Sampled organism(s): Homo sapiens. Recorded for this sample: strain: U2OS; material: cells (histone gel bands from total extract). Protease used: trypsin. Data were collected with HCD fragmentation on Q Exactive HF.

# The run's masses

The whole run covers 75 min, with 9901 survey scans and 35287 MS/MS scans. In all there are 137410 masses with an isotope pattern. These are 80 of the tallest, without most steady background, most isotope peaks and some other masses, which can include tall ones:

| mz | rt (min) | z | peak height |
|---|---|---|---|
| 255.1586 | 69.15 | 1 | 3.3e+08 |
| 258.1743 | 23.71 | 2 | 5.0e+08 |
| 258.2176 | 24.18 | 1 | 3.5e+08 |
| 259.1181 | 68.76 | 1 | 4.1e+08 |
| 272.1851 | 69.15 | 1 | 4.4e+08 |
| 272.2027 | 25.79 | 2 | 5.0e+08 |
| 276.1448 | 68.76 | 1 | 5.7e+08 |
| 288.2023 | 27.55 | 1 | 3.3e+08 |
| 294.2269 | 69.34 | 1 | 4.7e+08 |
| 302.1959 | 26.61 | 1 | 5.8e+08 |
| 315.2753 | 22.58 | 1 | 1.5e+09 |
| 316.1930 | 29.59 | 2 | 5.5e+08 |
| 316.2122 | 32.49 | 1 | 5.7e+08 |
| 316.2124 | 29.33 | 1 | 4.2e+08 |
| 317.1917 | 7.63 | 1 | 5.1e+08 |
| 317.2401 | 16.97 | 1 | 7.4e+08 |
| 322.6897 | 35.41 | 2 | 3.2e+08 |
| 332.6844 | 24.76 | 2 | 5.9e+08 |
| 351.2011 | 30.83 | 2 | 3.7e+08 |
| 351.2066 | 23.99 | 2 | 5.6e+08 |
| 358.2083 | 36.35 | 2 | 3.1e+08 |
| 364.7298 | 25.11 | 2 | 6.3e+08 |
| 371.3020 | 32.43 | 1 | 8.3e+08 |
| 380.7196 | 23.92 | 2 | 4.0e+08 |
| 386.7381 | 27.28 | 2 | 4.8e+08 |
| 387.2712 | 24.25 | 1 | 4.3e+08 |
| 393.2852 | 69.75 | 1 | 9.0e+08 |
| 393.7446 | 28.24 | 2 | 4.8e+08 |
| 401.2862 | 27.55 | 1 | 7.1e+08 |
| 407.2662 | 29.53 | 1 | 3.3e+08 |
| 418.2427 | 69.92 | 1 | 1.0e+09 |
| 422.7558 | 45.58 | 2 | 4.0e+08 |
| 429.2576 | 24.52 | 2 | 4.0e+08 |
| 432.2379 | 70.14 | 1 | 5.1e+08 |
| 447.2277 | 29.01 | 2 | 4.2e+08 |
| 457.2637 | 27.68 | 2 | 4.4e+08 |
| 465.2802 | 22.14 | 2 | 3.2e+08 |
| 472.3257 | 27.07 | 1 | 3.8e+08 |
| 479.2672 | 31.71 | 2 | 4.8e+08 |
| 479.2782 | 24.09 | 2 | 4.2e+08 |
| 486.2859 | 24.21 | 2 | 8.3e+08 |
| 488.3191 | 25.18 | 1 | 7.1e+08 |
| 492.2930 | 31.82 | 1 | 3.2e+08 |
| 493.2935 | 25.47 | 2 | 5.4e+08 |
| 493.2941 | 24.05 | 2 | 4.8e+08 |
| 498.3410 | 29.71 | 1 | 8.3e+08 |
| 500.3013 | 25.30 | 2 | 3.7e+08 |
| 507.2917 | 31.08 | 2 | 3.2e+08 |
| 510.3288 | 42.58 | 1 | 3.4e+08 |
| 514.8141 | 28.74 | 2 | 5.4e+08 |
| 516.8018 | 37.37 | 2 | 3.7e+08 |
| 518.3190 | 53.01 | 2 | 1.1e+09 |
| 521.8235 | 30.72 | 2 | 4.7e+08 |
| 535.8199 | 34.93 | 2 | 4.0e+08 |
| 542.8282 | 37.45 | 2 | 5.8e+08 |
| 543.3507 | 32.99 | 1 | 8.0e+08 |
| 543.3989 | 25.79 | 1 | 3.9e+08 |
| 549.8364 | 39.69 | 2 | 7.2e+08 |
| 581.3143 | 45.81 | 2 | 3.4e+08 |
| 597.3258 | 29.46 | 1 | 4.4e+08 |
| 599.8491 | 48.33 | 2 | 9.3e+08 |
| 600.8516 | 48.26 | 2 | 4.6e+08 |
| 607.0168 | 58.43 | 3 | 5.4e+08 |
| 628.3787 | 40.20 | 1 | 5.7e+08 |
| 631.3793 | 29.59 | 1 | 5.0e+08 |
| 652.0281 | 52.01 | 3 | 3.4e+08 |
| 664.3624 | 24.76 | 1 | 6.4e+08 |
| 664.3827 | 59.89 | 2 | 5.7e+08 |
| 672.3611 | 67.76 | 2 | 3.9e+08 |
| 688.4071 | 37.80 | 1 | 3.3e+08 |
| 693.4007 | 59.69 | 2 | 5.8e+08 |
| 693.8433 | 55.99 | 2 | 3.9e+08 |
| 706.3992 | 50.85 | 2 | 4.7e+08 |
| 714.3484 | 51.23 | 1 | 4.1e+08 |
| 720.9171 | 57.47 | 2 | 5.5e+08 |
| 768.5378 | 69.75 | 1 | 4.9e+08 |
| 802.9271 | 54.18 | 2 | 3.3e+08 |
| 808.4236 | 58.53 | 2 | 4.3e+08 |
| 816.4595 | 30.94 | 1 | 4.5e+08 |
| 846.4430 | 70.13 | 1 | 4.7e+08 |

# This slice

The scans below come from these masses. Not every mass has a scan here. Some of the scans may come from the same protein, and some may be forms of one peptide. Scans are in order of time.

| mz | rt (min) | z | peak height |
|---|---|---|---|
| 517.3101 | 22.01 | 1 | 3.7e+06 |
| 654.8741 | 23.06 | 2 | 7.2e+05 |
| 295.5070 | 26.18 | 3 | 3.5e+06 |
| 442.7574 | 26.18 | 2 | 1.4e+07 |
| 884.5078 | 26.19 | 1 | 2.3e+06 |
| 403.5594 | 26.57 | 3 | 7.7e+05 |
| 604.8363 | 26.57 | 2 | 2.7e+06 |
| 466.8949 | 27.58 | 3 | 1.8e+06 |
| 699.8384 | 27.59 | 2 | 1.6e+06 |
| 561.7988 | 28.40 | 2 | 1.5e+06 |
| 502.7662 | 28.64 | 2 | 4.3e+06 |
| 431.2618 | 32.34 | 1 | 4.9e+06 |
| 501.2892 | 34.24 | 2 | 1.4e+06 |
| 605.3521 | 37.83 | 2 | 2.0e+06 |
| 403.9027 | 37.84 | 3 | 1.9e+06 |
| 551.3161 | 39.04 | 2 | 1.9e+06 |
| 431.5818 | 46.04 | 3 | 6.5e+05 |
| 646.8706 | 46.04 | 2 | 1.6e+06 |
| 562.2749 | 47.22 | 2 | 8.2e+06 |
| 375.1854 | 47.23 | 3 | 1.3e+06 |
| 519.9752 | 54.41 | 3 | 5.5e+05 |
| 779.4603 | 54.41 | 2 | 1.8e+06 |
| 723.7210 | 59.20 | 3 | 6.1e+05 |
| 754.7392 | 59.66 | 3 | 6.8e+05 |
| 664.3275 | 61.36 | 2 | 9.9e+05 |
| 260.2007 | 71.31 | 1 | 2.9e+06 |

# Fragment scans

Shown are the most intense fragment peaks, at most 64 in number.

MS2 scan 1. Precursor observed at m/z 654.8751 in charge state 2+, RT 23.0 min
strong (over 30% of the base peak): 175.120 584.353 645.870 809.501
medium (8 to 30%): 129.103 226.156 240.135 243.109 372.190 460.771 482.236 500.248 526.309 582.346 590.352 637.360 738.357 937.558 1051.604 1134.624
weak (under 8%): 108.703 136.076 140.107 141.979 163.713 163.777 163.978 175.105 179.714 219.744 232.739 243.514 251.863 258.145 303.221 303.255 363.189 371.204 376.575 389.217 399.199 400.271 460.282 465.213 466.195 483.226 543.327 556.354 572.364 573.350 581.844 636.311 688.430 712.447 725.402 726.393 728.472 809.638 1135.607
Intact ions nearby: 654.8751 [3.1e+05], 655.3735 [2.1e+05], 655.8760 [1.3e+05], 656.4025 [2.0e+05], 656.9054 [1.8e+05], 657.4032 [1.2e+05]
Peak annotations:
ion	m/z
y1	175.120
int(PK)	226.156
b2-H2O	240.135
int(NQ)	243.109
b2	258.145
int(KNQ)	371.204
b3	372.190
y3	400.271
y8-H2O++	460.282
y8-NH3++	460.771
b4-H2O	482.236
b4-NH3	483.226
b4	500.248
y9++	526.309
y10-NH3++	581.844
y5	584.353
y10++	590.352
precursor-H2O++	645.870
y6	712.447
b6	725.402
y7	809.501
y8	937.558
y9	1051.604
b10	1134.624
Sequence: EKNQPKPSPKR [0.99]
Protein: Alpha-2-macroglobulin receptor-associated protein (LRPAP1, P30533)

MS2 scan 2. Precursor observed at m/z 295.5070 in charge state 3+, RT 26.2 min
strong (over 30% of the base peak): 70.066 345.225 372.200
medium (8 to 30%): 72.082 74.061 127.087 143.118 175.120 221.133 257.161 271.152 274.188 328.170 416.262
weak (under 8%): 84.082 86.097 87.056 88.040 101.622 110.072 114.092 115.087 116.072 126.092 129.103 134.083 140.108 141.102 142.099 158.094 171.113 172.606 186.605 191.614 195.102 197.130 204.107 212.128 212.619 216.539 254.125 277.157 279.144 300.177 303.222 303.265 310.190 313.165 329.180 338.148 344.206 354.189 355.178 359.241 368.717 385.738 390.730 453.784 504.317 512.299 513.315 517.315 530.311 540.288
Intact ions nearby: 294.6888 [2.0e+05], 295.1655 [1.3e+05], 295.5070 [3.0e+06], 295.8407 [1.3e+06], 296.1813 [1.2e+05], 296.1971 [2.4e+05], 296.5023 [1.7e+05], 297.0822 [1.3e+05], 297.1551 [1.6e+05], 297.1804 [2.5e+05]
Peak annotations:
ion	m/z
imm. P	70.066
imm. V	72.082
imm. T	74.061
a1	87.056
int(AV-CO)	143.118
y1-NH3	158.094
int(AV)	171.113
y1	175.120
b3++	186.605
b2-NH3	254.125
y5++	257.161
b2	271.152
y2	274.188
a3	344.206
y3	345.225
b3-H2O	354.189
b3-NH3	355.178
b3	372.200
y7++	385.738
y4	416.262
a5	512.299
y5	513.315
b5	540.288
Sequence: NRTPAAVR [0.99]
Protein: Acidic leucine-rich nuclear phosphoprotein 32 family member B (ANP32B, Q92688)

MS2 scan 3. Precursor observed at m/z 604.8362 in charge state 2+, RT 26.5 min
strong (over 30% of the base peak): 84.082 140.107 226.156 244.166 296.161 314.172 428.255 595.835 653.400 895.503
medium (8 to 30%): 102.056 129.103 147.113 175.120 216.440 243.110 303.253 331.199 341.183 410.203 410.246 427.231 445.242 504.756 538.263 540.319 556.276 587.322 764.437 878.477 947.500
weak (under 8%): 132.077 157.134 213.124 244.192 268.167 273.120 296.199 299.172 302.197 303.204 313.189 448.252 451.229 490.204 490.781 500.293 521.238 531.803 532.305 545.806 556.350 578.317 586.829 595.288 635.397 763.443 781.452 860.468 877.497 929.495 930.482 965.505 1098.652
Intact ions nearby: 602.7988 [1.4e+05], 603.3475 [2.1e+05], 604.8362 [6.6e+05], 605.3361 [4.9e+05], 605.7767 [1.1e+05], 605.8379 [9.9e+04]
Peak annotations:
ion	m/z
imm. K-NH3	84.082
a1	102.056
y1-H2O	129.103
y1	147.113
y2-H2O	226.156
int(NQ)	243.110
y2	244.166
b2-H2O	296.161
int(K(prop)N)	299.172
y3-H2O	313.189
b2	314.172
y3	331.199
b3-H2O	410.203
y4-H2O	410.246
int(K(prop)NQ)	427.231
y4	428.255
y8++	448.252
y9-NH3++	531.803
y9-NH3++ M+1	532.305
b4-H2O	538.263
y9++	540.319
b4	556.276
y5	556.350
precursor-H2O++	595.835
y6-H2O	635.397
y6	653.400
y7-H2O	763.443
y7-NH3	764.437
y7	781.452
b7-H2O	860.468
y8-H2O	877.497
b7	878.477
y8	895.503
b8-H2O	947.500
b8	965.505
Sequence: EK(prop)NQPKPSPK [0.90]
Protein: Alpha-2-macroglobulin receptor-associated protein (LRPAP1, P30533)

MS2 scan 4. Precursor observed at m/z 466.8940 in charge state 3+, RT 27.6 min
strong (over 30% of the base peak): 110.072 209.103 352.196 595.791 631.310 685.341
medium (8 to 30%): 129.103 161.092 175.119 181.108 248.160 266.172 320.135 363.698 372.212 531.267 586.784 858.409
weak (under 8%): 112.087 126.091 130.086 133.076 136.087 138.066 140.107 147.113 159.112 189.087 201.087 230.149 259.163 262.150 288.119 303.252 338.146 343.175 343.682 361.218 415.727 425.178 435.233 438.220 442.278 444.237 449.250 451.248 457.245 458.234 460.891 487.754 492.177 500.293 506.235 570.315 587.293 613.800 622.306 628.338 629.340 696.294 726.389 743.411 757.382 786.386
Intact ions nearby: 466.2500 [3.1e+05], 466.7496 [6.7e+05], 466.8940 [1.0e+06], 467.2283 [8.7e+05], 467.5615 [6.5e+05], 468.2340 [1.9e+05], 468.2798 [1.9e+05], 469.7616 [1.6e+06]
Peak annotations:
ion	m/z
imm. H	110.072
imm. R-NH3	112.087
y1	175.119
a2	181.108
int(AE)	201.087
b2	209.103
y4++	259.163
y2	262.150
int(AES)	288.119
b3-H2O	320.135
b3	338.146
int(GER)	343.175
y6-NH3++	343.682
y6++	352.196
y3	361.218
b4	425.178
y8++	438.220
precursor-H2O+++	460.891
y9++	487.754
y4-NH3	500.293
b5-H2O	506.235
y10++	531.267
y11-H2O++	586.784
y11++	595.791
y12-H2O++	622.306
y5-NH3	629.340
y12++	631.310
b7	696.294
y8-NH3	858.409
Sequence: HAESVGDGERVSR [0.99]
Protein: Alpha-2-macroglobulin receptor-associated protein (LRPAP1, P30533)

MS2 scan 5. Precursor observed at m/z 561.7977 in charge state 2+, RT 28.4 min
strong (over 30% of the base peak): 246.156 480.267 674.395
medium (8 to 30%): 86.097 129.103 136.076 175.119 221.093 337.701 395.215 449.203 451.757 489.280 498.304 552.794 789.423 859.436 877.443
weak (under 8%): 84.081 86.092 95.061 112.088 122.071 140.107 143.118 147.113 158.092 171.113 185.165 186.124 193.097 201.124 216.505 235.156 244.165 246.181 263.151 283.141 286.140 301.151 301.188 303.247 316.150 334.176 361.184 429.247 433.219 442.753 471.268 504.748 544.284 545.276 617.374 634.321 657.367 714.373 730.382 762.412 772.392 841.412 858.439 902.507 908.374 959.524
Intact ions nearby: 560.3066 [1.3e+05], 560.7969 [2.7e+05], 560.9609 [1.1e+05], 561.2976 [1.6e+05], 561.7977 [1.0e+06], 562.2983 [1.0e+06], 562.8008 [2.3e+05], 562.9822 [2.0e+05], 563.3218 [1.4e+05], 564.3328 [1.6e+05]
Peak annotations:
ion	m/z
imm. K-NH3	84.081
imm. L/I	86.097
imm. R-NH3	112.088
imm. Y	136.076
int(GL-CO)	143.118
y1-NH3	158.092
int(GL)	171.113
y1	175.119
int(GK)	186.124
a2	193.097
b2	221.093
y2	246.156
int(GLD)	286.140
int(DGK)	301.151
b3	334.176
y6++	337.701
y3	361.184
y7++	395.215
int(DGKK)	429.247
y8-H2O++	442.753
b4	449.203
y8++	451.757
y4-H2O	471.268
y9++	480.267
y4	489.280
precursor-H2O++	552.794
y5	617.374
b6	634.321
y6-NH3	657.367
y6	674.395
b7	762.412
y7-NH3	772.392
y7	789.423
b8-H2O	859.436
b8	877.443
y8	902.507
y9	959.524
Sequence: YGLDGKKDAR [0.99]
Protein: Alpha-2-macroglobulin receptor-associated protein (LRPAP1, P30533)

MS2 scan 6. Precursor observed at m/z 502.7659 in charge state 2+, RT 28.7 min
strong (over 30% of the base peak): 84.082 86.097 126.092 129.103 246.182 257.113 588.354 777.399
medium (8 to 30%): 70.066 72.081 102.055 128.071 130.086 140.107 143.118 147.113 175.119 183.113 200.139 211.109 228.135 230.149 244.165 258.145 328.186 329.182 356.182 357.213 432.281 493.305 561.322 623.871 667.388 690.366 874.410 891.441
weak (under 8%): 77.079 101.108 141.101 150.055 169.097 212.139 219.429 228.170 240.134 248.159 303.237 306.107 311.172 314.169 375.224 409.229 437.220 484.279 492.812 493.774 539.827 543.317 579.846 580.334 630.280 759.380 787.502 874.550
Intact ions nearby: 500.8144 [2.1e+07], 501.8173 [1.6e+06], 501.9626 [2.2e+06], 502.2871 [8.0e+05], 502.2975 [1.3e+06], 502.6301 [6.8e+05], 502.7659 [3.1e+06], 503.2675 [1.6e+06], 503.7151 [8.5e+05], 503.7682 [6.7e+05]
Peak annotations:
ion	m/z
imm. K-NH3	84.082
imm. L/I	86.097
imm. K	101.108
imm. E	102.055
y1-H2O	129.103
y1-NH3	130.086
y1	147.113
a2	200.139
b2-NH3	211.109
b2	228.135
y2-H2O	230.149
y2	248.159
y3	432.281
y7-H2O++	437.220
y4-H2O	543.317
y4	561.322
y5	690.366
y6-H2O	759.380
y6	777.399
y7-NH3	874.410
y7	891.441
Sequence: LNSEEK(prop)TK [0.90]
Protein: Vacuole membrane protein 1 (VMP1, Q96GC9)

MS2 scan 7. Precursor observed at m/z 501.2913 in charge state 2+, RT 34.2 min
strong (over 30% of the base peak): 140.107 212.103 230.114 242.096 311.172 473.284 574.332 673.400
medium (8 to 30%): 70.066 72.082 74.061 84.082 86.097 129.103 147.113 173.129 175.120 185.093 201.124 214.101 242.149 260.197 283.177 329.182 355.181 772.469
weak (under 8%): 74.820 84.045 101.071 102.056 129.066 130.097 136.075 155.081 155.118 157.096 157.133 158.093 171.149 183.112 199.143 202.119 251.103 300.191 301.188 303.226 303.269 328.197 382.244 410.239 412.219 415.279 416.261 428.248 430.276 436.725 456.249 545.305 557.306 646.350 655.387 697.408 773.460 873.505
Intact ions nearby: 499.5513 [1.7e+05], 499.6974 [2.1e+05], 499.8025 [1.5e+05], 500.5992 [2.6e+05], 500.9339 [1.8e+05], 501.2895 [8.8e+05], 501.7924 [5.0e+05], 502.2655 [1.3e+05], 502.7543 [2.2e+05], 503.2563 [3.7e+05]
Peak annotations:
ion	m/z
imm. V	72.082
imm. T	74.061
a2	101.071
b2	129.066
y1-NH3	158.093
int(VV-CO)	171.149
int(TV-CO)	173.129
y1	175.120
int(TV-H2O)	183.112
int(VV)	199.143
int(TV)	201.124
a3	202.119
b3-H2O	212.103
b3	230.114
int(GK(prop))	242.149
int(TVV)	300.191
a4	301.188
b4-H2O	311.172
y6-H2O++	328.197
b4	329.182
b5-H2O	410.239
y3	416.261
b5	428.248
y4	473.284
y5-NH3	557.306
y5	574.332
y6-H2O	655.387
y6	673.400
y7	772.469
Sequence: GATVVTGGK(prop)R [0.90]
Protein: Succinate-semialdehyde dehydrogenase, mitochondrial (ALDH5A1, P51649)

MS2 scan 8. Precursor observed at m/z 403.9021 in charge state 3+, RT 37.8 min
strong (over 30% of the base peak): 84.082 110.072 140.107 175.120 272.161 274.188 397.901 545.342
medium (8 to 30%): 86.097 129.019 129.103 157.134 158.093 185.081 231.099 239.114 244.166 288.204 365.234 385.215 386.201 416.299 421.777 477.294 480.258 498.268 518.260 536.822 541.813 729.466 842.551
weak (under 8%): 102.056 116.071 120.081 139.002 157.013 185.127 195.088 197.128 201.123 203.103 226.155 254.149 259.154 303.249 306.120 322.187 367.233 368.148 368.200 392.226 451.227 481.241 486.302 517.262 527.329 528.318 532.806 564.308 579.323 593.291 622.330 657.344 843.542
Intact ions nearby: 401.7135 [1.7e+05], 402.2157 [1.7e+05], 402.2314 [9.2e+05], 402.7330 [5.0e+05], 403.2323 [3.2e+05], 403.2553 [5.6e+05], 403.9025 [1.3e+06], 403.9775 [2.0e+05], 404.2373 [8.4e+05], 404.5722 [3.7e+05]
Peak annotations:
ion	m/z
imm. K-NH3	84.082
imm. L/I	86.097
imm. E	102.056
imm. H	110.072
y1-NH3	158.093
y1	175.120
int(TE-CO)	203.103
int(TE)	231.099
b2	239.114
y2	288.204
y5++	365.234
precursor-H2O+++	397.901
y3	416.299
y6++	421.777
y7-H2O++	477.294
b4	481.241
y7++	486.302
y4-H2O	527.329
y4-NH3	528.318
y8++	536.822
y4	545.342
y5	729.466
y6	842.551
Sequence: HTELK(prop)EKLR [0.90]
Protein: Alpha-2-macroglobulin receptor-associated protein (LRPAP1, P30533)

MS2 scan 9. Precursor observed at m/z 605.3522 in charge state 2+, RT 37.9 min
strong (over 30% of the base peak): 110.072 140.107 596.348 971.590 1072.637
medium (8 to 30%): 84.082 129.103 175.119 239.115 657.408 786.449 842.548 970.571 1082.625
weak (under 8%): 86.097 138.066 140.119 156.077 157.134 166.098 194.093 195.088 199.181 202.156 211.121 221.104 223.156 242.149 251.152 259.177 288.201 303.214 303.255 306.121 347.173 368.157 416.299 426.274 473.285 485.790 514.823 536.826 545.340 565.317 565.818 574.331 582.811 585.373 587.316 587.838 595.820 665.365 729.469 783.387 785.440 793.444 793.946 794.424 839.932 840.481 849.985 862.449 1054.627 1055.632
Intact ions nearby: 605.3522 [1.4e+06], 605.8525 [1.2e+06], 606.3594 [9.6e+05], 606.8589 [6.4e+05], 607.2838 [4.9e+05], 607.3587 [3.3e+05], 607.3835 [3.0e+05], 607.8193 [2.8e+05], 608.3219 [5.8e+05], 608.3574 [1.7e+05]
The same neutral mass as scan 8, at another charge and at about the same time. Shared peaks include scan 8's b2, y1, y2, y3, y4, y5, y6 and y8++.
Peak annotations:
ion	m/z
imm. K-NH3	84.082
imm. L/I	86.097
imm. H	110.072
y1	175.119
a2	211.121
b2-H2O	221.104
b2	239.115
y2	288.201
b3	368.157
y3	416.299
y8++	536.826
y4	545.340
precursor-H2O++	596.348
b5	665.365
y5	729.469
y6	842.548
y7	971.590
y8-H2O	1054.627
y8-H2O M+1	1055.632
y8	1072.637
Sequence: HTELK(prop)EKLR [0.90]
Protein: Alpha-2-macroglobulin receptor-associated protein (LRPAP1, P30533)

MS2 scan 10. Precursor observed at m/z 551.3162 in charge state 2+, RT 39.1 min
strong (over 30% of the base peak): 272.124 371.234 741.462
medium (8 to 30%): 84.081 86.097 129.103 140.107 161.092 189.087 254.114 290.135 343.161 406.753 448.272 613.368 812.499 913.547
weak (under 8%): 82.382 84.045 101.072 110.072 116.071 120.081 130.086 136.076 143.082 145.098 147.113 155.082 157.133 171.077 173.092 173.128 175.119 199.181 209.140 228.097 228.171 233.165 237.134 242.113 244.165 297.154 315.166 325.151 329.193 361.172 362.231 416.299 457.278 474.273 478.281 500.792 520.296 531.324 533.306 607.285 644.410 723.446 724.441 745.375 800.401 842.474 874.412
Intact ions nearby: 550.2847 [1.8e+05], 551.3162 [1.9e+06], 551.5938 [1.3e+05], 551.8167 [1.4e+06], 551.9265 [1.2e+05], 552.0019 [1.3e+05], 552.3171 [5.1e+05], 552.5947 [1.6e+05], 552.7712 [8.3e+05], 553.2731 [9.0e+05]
Peak annotations:
ion	m/z
imm. K-NH3	84.081
imm. L/I	86.097
y1-H2O	129.103
y1-NH3	130.086
int(TA-CO)	145.098
y1	147.113
int(TA-H2O)	155.082
a2	161.092
b2-H2O	171.077
int(TA)	173.092
b2	189.087
b3-H2O	272.124
b3	290.135
b4-H2O	343.161
b4	361.172
y6-H2O++	362.231
y6++	371.234
y7++	406.753
y3	416.299
y8-H2O++	448.272
y8++	457.278
y9++	500.792
y4	531.324
y5	644.410
y6-H2O	723.446
y6-NH3	724.441
y6	741.462
y7	812.499
y8	913.547
Sequence: TSTAPLDRLK [0.99]
Protein: Mitochondrial adenyl nucleotide antiporter SLC25A24 (SLC25A24, Q6NUK1)

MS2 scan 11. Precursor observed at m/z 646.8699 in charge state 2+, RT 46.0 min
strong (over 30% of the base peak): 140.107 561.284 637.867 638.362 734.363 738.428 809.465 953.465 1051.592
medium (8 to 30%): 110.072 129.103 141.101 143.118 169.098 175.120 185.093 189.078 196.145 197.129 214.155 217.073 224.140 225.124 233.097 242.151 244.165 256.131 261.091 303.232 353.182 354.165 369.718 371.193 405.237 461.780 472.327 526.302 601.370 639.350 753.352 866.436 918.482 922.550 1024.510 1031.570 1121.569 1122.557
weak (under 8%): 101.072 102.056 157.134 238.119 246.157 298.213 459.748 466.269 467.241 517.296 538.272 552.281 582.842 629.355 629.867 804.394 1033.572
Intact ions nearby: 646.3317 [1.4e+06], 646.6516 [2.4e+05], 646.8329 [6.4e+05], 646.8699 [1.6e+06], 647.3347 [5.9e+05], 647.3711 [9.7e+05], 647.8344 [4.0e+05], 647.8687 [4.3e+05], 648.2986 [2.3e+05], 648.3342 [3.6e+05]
Peak annotations:
ion	m/z
a1	101.072
imm. E	102.056
imm. H	110.072
y1	175.120
a2	214.155
b2-H2O	224.140
b2-NH3	225.124
b2	242.151
int(K(prop)L)	298.213
b3-H2O	353.182
b3-NH3	354.165
y5++	369.718
b3	371.193
y6++	405.237
y7++	461.780
b4-H2O	466.269
y3	472.327
y8-H2O++	517.296
y8++	526.302
y9++	582.842
y4	601.370
precursor-H2O++	637.867
precursor-NH3++	638.362
y5	738.428
b7-NH3	804.394
y6	809.465
y7	922.550
y8	1051.592
Sequence: QLEIAHEK(prop)LR [0.85]
Protein: Alpha-2-macroglobulin receptor-associated protein (LRPAP1, P30533)

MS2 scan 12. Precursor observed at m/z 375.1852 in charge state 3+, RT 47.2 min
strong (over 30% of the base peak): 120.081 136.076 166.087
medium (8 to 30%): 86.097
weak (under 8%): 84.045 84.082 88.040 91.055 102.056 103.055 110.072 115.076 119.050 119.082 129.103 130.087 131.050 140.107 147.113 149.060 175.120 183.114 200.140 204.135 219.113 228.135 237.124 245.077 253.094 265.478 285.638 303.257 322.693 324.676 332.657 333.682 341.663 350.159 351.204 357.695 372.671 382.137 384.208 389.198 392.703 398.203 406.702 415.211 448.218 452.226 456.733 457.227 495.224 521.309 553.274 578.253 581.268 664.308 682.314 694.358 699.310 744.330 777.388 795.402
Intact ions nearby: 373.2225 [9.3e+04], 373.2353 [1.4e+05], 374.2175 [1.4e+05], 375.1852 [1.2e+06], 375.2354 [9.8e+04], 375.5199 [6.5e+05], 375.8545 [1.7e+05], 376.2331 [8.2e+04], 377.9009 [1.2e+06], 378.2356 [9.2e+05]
Peak annotations:
ion	m/z
imm. E-H2O	84.045
imm. K-NH3	84.082
imm. L/I	86.097
imm. D	88.040
imm. E	102.056
imm. H	110.072
imm. F	120.081
imm. Y	136.076
y1	166.087
b2-NH3	183.114
b2	200.140
int(DE)	245.077
int(HD)	253.094
int(HDE)	382.137
b7-H2O++	389.198
b7++	398.203
b4	452.226
int(HDEL)	495.224
a5	553.274
b5	581.268
b6	694.358
b7-H2O	777.388
b7	795.402
Sequence: AKHDELTYF [0.99]
Protein: Cystatin-B (CSTB, P04080)

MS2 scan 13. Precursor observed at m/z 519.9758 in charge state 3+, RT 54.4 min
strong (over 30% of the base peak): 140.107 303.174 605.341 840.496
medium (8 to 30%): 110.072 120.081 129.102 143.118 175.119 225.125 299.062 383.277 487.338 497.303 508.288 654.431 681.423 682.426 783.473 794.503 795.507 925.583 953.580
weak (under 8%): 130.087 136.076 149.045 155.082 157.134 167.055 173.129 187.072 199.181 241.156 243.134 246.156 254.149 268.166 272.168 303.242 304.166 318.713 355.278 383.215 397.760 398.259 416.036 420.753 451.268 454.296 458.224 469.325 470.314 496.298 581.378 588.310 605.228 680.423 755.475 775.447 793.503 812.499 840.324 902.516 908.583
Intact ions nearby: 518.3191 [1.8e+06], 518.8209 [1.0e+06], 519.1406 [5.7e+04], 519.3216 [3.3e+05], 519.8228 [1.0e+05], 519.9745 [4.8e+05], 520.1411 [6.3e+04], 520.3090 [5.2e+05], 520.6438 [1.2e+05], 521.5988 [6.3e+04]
Peak annotations:
ion	m/z
imm. Y	136.076
int(PG)	155.082
y1	175.119
int(EG)	187.072
int(GIP)	268.166
y5++	303.174
b5-H2O++	318.713
a3	355.278
b3	383.277
b7++	420.753
y3	451.268
int(SK(prop)EG)	458.224
b4	470.314
y4	508.288
y5-NH3	588.310
y5	605.341
b5	654.431
a6	755.475
y7	775.447
b6	783.473
a7	812.499
b7	840.496
a8	925.583
b8	953.580
Sequence: RIISK(prop)EGIPGLYR [0.90]
Protein: Mitochondrial adenyl nucleotide antiporter SLC25A24 (SLC25A24, Q6NUK1)

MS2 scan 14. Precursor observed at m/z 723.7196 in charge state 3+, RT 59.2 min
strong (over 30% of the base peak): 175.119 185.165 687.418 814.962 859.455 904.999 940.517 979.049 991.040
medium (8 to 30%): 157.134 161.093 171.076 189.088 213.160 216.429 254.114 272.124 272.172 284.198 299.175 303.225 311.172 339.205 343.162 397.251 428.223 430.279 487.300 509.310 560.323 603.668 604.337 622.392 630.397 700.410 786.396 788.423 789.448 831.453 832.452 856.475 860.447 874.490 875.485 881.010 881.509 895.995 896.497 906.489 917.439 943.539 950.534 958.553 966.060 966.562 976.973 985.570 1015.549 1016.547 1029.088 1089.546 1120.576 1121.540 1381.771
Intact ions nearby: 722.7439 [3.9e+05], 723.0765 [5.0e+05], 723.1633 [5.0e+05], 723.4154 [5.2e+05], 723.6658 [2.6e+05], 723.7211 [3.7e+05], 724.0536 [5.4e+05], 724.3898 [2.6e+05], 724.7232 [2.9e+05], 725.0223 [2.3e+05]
Peak annotations:
ion	m/z
a2	161.093
b2-H2O	171.076
b2	189.088
b3-H2O	272.124
b4-H2O	343.162
y4	428.223
y7	786.396
y14++	856.475
y15-H2O++	895.995
y15-NH3++	896.497
y15++	904.999
y8	917.439
y16++	940.517
y17++	991.040
Sequence: TSTAPLDRLK(prop)IMMQVHGSK [0.35]
Protein: Mitochondrial adenyl nucleotide antiporter SLC25A24 (SLC25A24, Q6NUK1), if the peptide is right

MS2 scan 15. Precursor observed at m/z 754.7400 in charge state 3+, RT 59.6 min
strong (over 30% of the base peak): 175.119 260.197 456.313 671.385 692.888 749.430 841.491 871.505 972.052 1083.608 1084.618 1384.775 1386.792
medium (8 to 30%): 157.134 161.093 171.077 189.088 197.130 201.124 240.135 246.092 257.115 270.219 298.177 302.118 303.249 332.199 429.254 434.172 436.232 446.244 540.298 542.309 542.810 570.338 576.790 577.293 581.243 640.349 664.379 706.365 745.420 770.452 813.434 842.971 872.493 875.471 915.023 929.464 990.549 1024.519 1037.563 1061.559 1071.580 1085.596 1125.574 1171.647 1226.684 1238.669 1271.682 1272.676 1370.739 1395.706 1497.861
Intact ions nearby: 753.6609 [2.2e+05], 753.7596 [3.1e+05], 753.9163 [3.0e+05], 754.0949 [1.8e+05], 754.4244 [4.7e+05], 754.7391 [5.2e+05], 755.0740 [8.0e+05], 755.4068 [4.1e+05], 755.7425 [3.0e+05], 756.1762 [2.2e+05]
Peak annotations:
ion	m/z
a2	161.093
b2-H2O	171.077
b2	189.088
y2	260.197
int(TPV)	298.177
b3-H2O	302.118
b4	434.172
int(NFK(prop))	446.244
y4	456.313
b5	581.243
y12++	664.379
y13++	692.888
y14++	749.430
y15++	841.491
y16++	915.023
y17++	972.052
y18++	1037.563
y10	1171.647
y13	1384.775
y14	1497.861
Sequence: STMNFK(prop)IGGVTERMPTPVIK [0.90]
Protein: Fumarate hydratase, mitochondrial (FH, P07954)

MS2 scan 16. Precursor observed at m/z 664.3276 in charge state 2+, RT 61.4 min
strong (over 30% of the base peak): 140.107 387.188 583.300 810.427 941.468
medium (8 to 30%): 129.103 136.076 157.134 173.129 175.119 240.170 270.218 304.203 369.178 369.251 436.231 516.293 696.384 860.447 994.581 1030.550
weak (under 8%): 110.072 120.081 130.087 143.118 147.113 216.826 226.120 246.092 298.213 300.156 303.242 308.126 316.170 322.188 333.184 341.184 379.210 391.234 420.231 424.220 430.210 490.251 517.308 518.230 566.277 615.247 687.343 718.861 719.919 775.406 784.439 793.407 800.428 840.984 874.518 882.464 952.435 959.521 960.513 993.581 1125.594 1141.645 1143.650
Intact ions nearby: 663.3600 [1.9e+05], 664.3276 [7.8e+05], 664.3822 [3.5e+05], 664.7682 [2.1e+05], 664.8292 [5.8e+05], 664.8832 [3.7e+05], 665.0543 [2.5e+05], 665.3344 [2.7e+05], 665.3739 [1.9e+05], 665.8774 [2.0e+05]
Peak annotations:
ion	m/z
imm. F	120.081
y1	175.119
int(MN)	246.092
int(DK(prop))	300.156
b5-NH3++	308.126
int(K(prop)M)	316.170
y2	322.188
b3-H2O	369.178
y3	379.210
b3	387.188
int(K(prop)MN)	430.210
y4	436.231
b4	518.230
y5-NH3	566.277
y5	583.300
b5-NH3	615.247
y6	696.384
y7-NH3	793.407
y7	810.427
y8	941.468
y9	1125.594
Sequence: SDK(prop)MNIFGGFR [0.90]
Protein: Mitochondrial adenyl nucleotide antiporter SLC25A24 (SLC25A24, Q6NUK1)

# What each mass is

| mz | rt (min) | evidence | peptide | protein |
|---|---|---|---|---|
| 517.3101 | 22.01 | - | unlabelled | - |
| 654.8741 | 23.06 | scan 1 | EKNQPKPSPKR | LRPAP1 |
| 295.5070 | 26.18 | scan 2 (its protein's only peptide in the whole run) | NRTPAAVR | ANP32B (rests on one peptide) |
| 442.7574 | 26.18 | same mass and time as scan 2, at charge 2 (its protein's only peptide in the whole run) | NRTPAAVR | ANP32B (rests on one peptide) |
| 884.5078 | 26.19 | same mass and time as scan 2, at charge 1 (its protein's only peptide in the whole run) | NRTPAAVR | ANP32B (rests on one peptide) |
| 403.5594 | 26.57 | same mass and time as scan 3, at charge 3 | EK(prop)NQPKPSPK | LRPAP1 |
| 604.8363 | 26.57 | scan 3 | EK(prop)NQPKPSPK | LRPAP1 |
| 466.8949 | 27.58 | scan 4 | HAESVGDGERVSR | LRPAP1 |
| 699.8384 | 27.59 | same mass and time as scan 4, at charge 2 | HAESVGDGERVSR | LRPAP1 |
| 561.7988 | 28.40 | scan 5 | YGLDGKKDAR | LRPAP1 |
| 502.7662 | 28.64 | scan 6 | LNSEEK(prop)TK | VMP1 |
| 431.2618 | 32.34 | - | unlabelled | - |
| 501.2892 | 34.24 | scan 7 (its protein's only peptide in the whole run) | GATVVTGGK(prop)R | ALDH5A1 (rests on one peptide) |
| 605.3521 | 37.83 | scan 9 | HTELK(prop)EKLR | LRPAP1 |
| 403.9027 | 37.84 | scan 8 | HTELK(prop)EKLR | LRPAP1 |
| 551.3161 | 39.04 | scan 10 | TSTAPLDRLK | SLC25A24 |
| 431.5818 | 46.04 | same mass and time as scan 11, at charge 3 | QLEIAHEK(prop)LR | LRPAP1 |
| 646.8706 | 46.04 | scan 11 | QLEIAHEK(prop)LR | LRPAP1 |
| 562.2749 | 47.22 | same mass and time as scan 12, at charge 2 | AKHDELTYF | CSTB |
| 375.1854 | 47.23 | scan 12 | AKHDELTYF | CSTB |
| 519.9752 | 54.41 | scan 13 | RIISK(prop)EGIPGLYR | SLC25A24 |
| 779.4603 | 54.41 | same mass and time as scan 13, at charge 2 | RIISK(prop)EGIPGLYR | SLC25A24 |
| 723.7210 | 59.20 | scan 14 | TSTAPLDRLK(prop)IMMQVHGSK (only a guess) | SLC25A24, if the peptide is right |
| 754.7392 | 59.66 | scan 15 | STMNFK(prop)IGGVTERMPTPVIK | FH |
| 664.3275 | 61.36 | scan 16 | SDK(prop)MNIFGGFR | SLC25A24 |
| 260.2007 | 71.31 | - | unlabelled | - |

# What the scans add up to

- Scans 1, 3, 4, 5, 8, 9 and 11: 6 peptides of Alpha-2-macroglobulin receptor-associated protein (LRPAP1, P30533). These scans cover residues 38-48, 122-131, 221-229 and 297-319 of its 357 residues.
- Scans 10, 13 and 16: 3 peptides of Mitochondrial adenyl nucleotide antiporter SLC25A24 (SLC25A24, Q6NUK1). These scans cover residues 210-219, 229-239 and 433-445 of its 477 residues. Scan 14 may belong here too.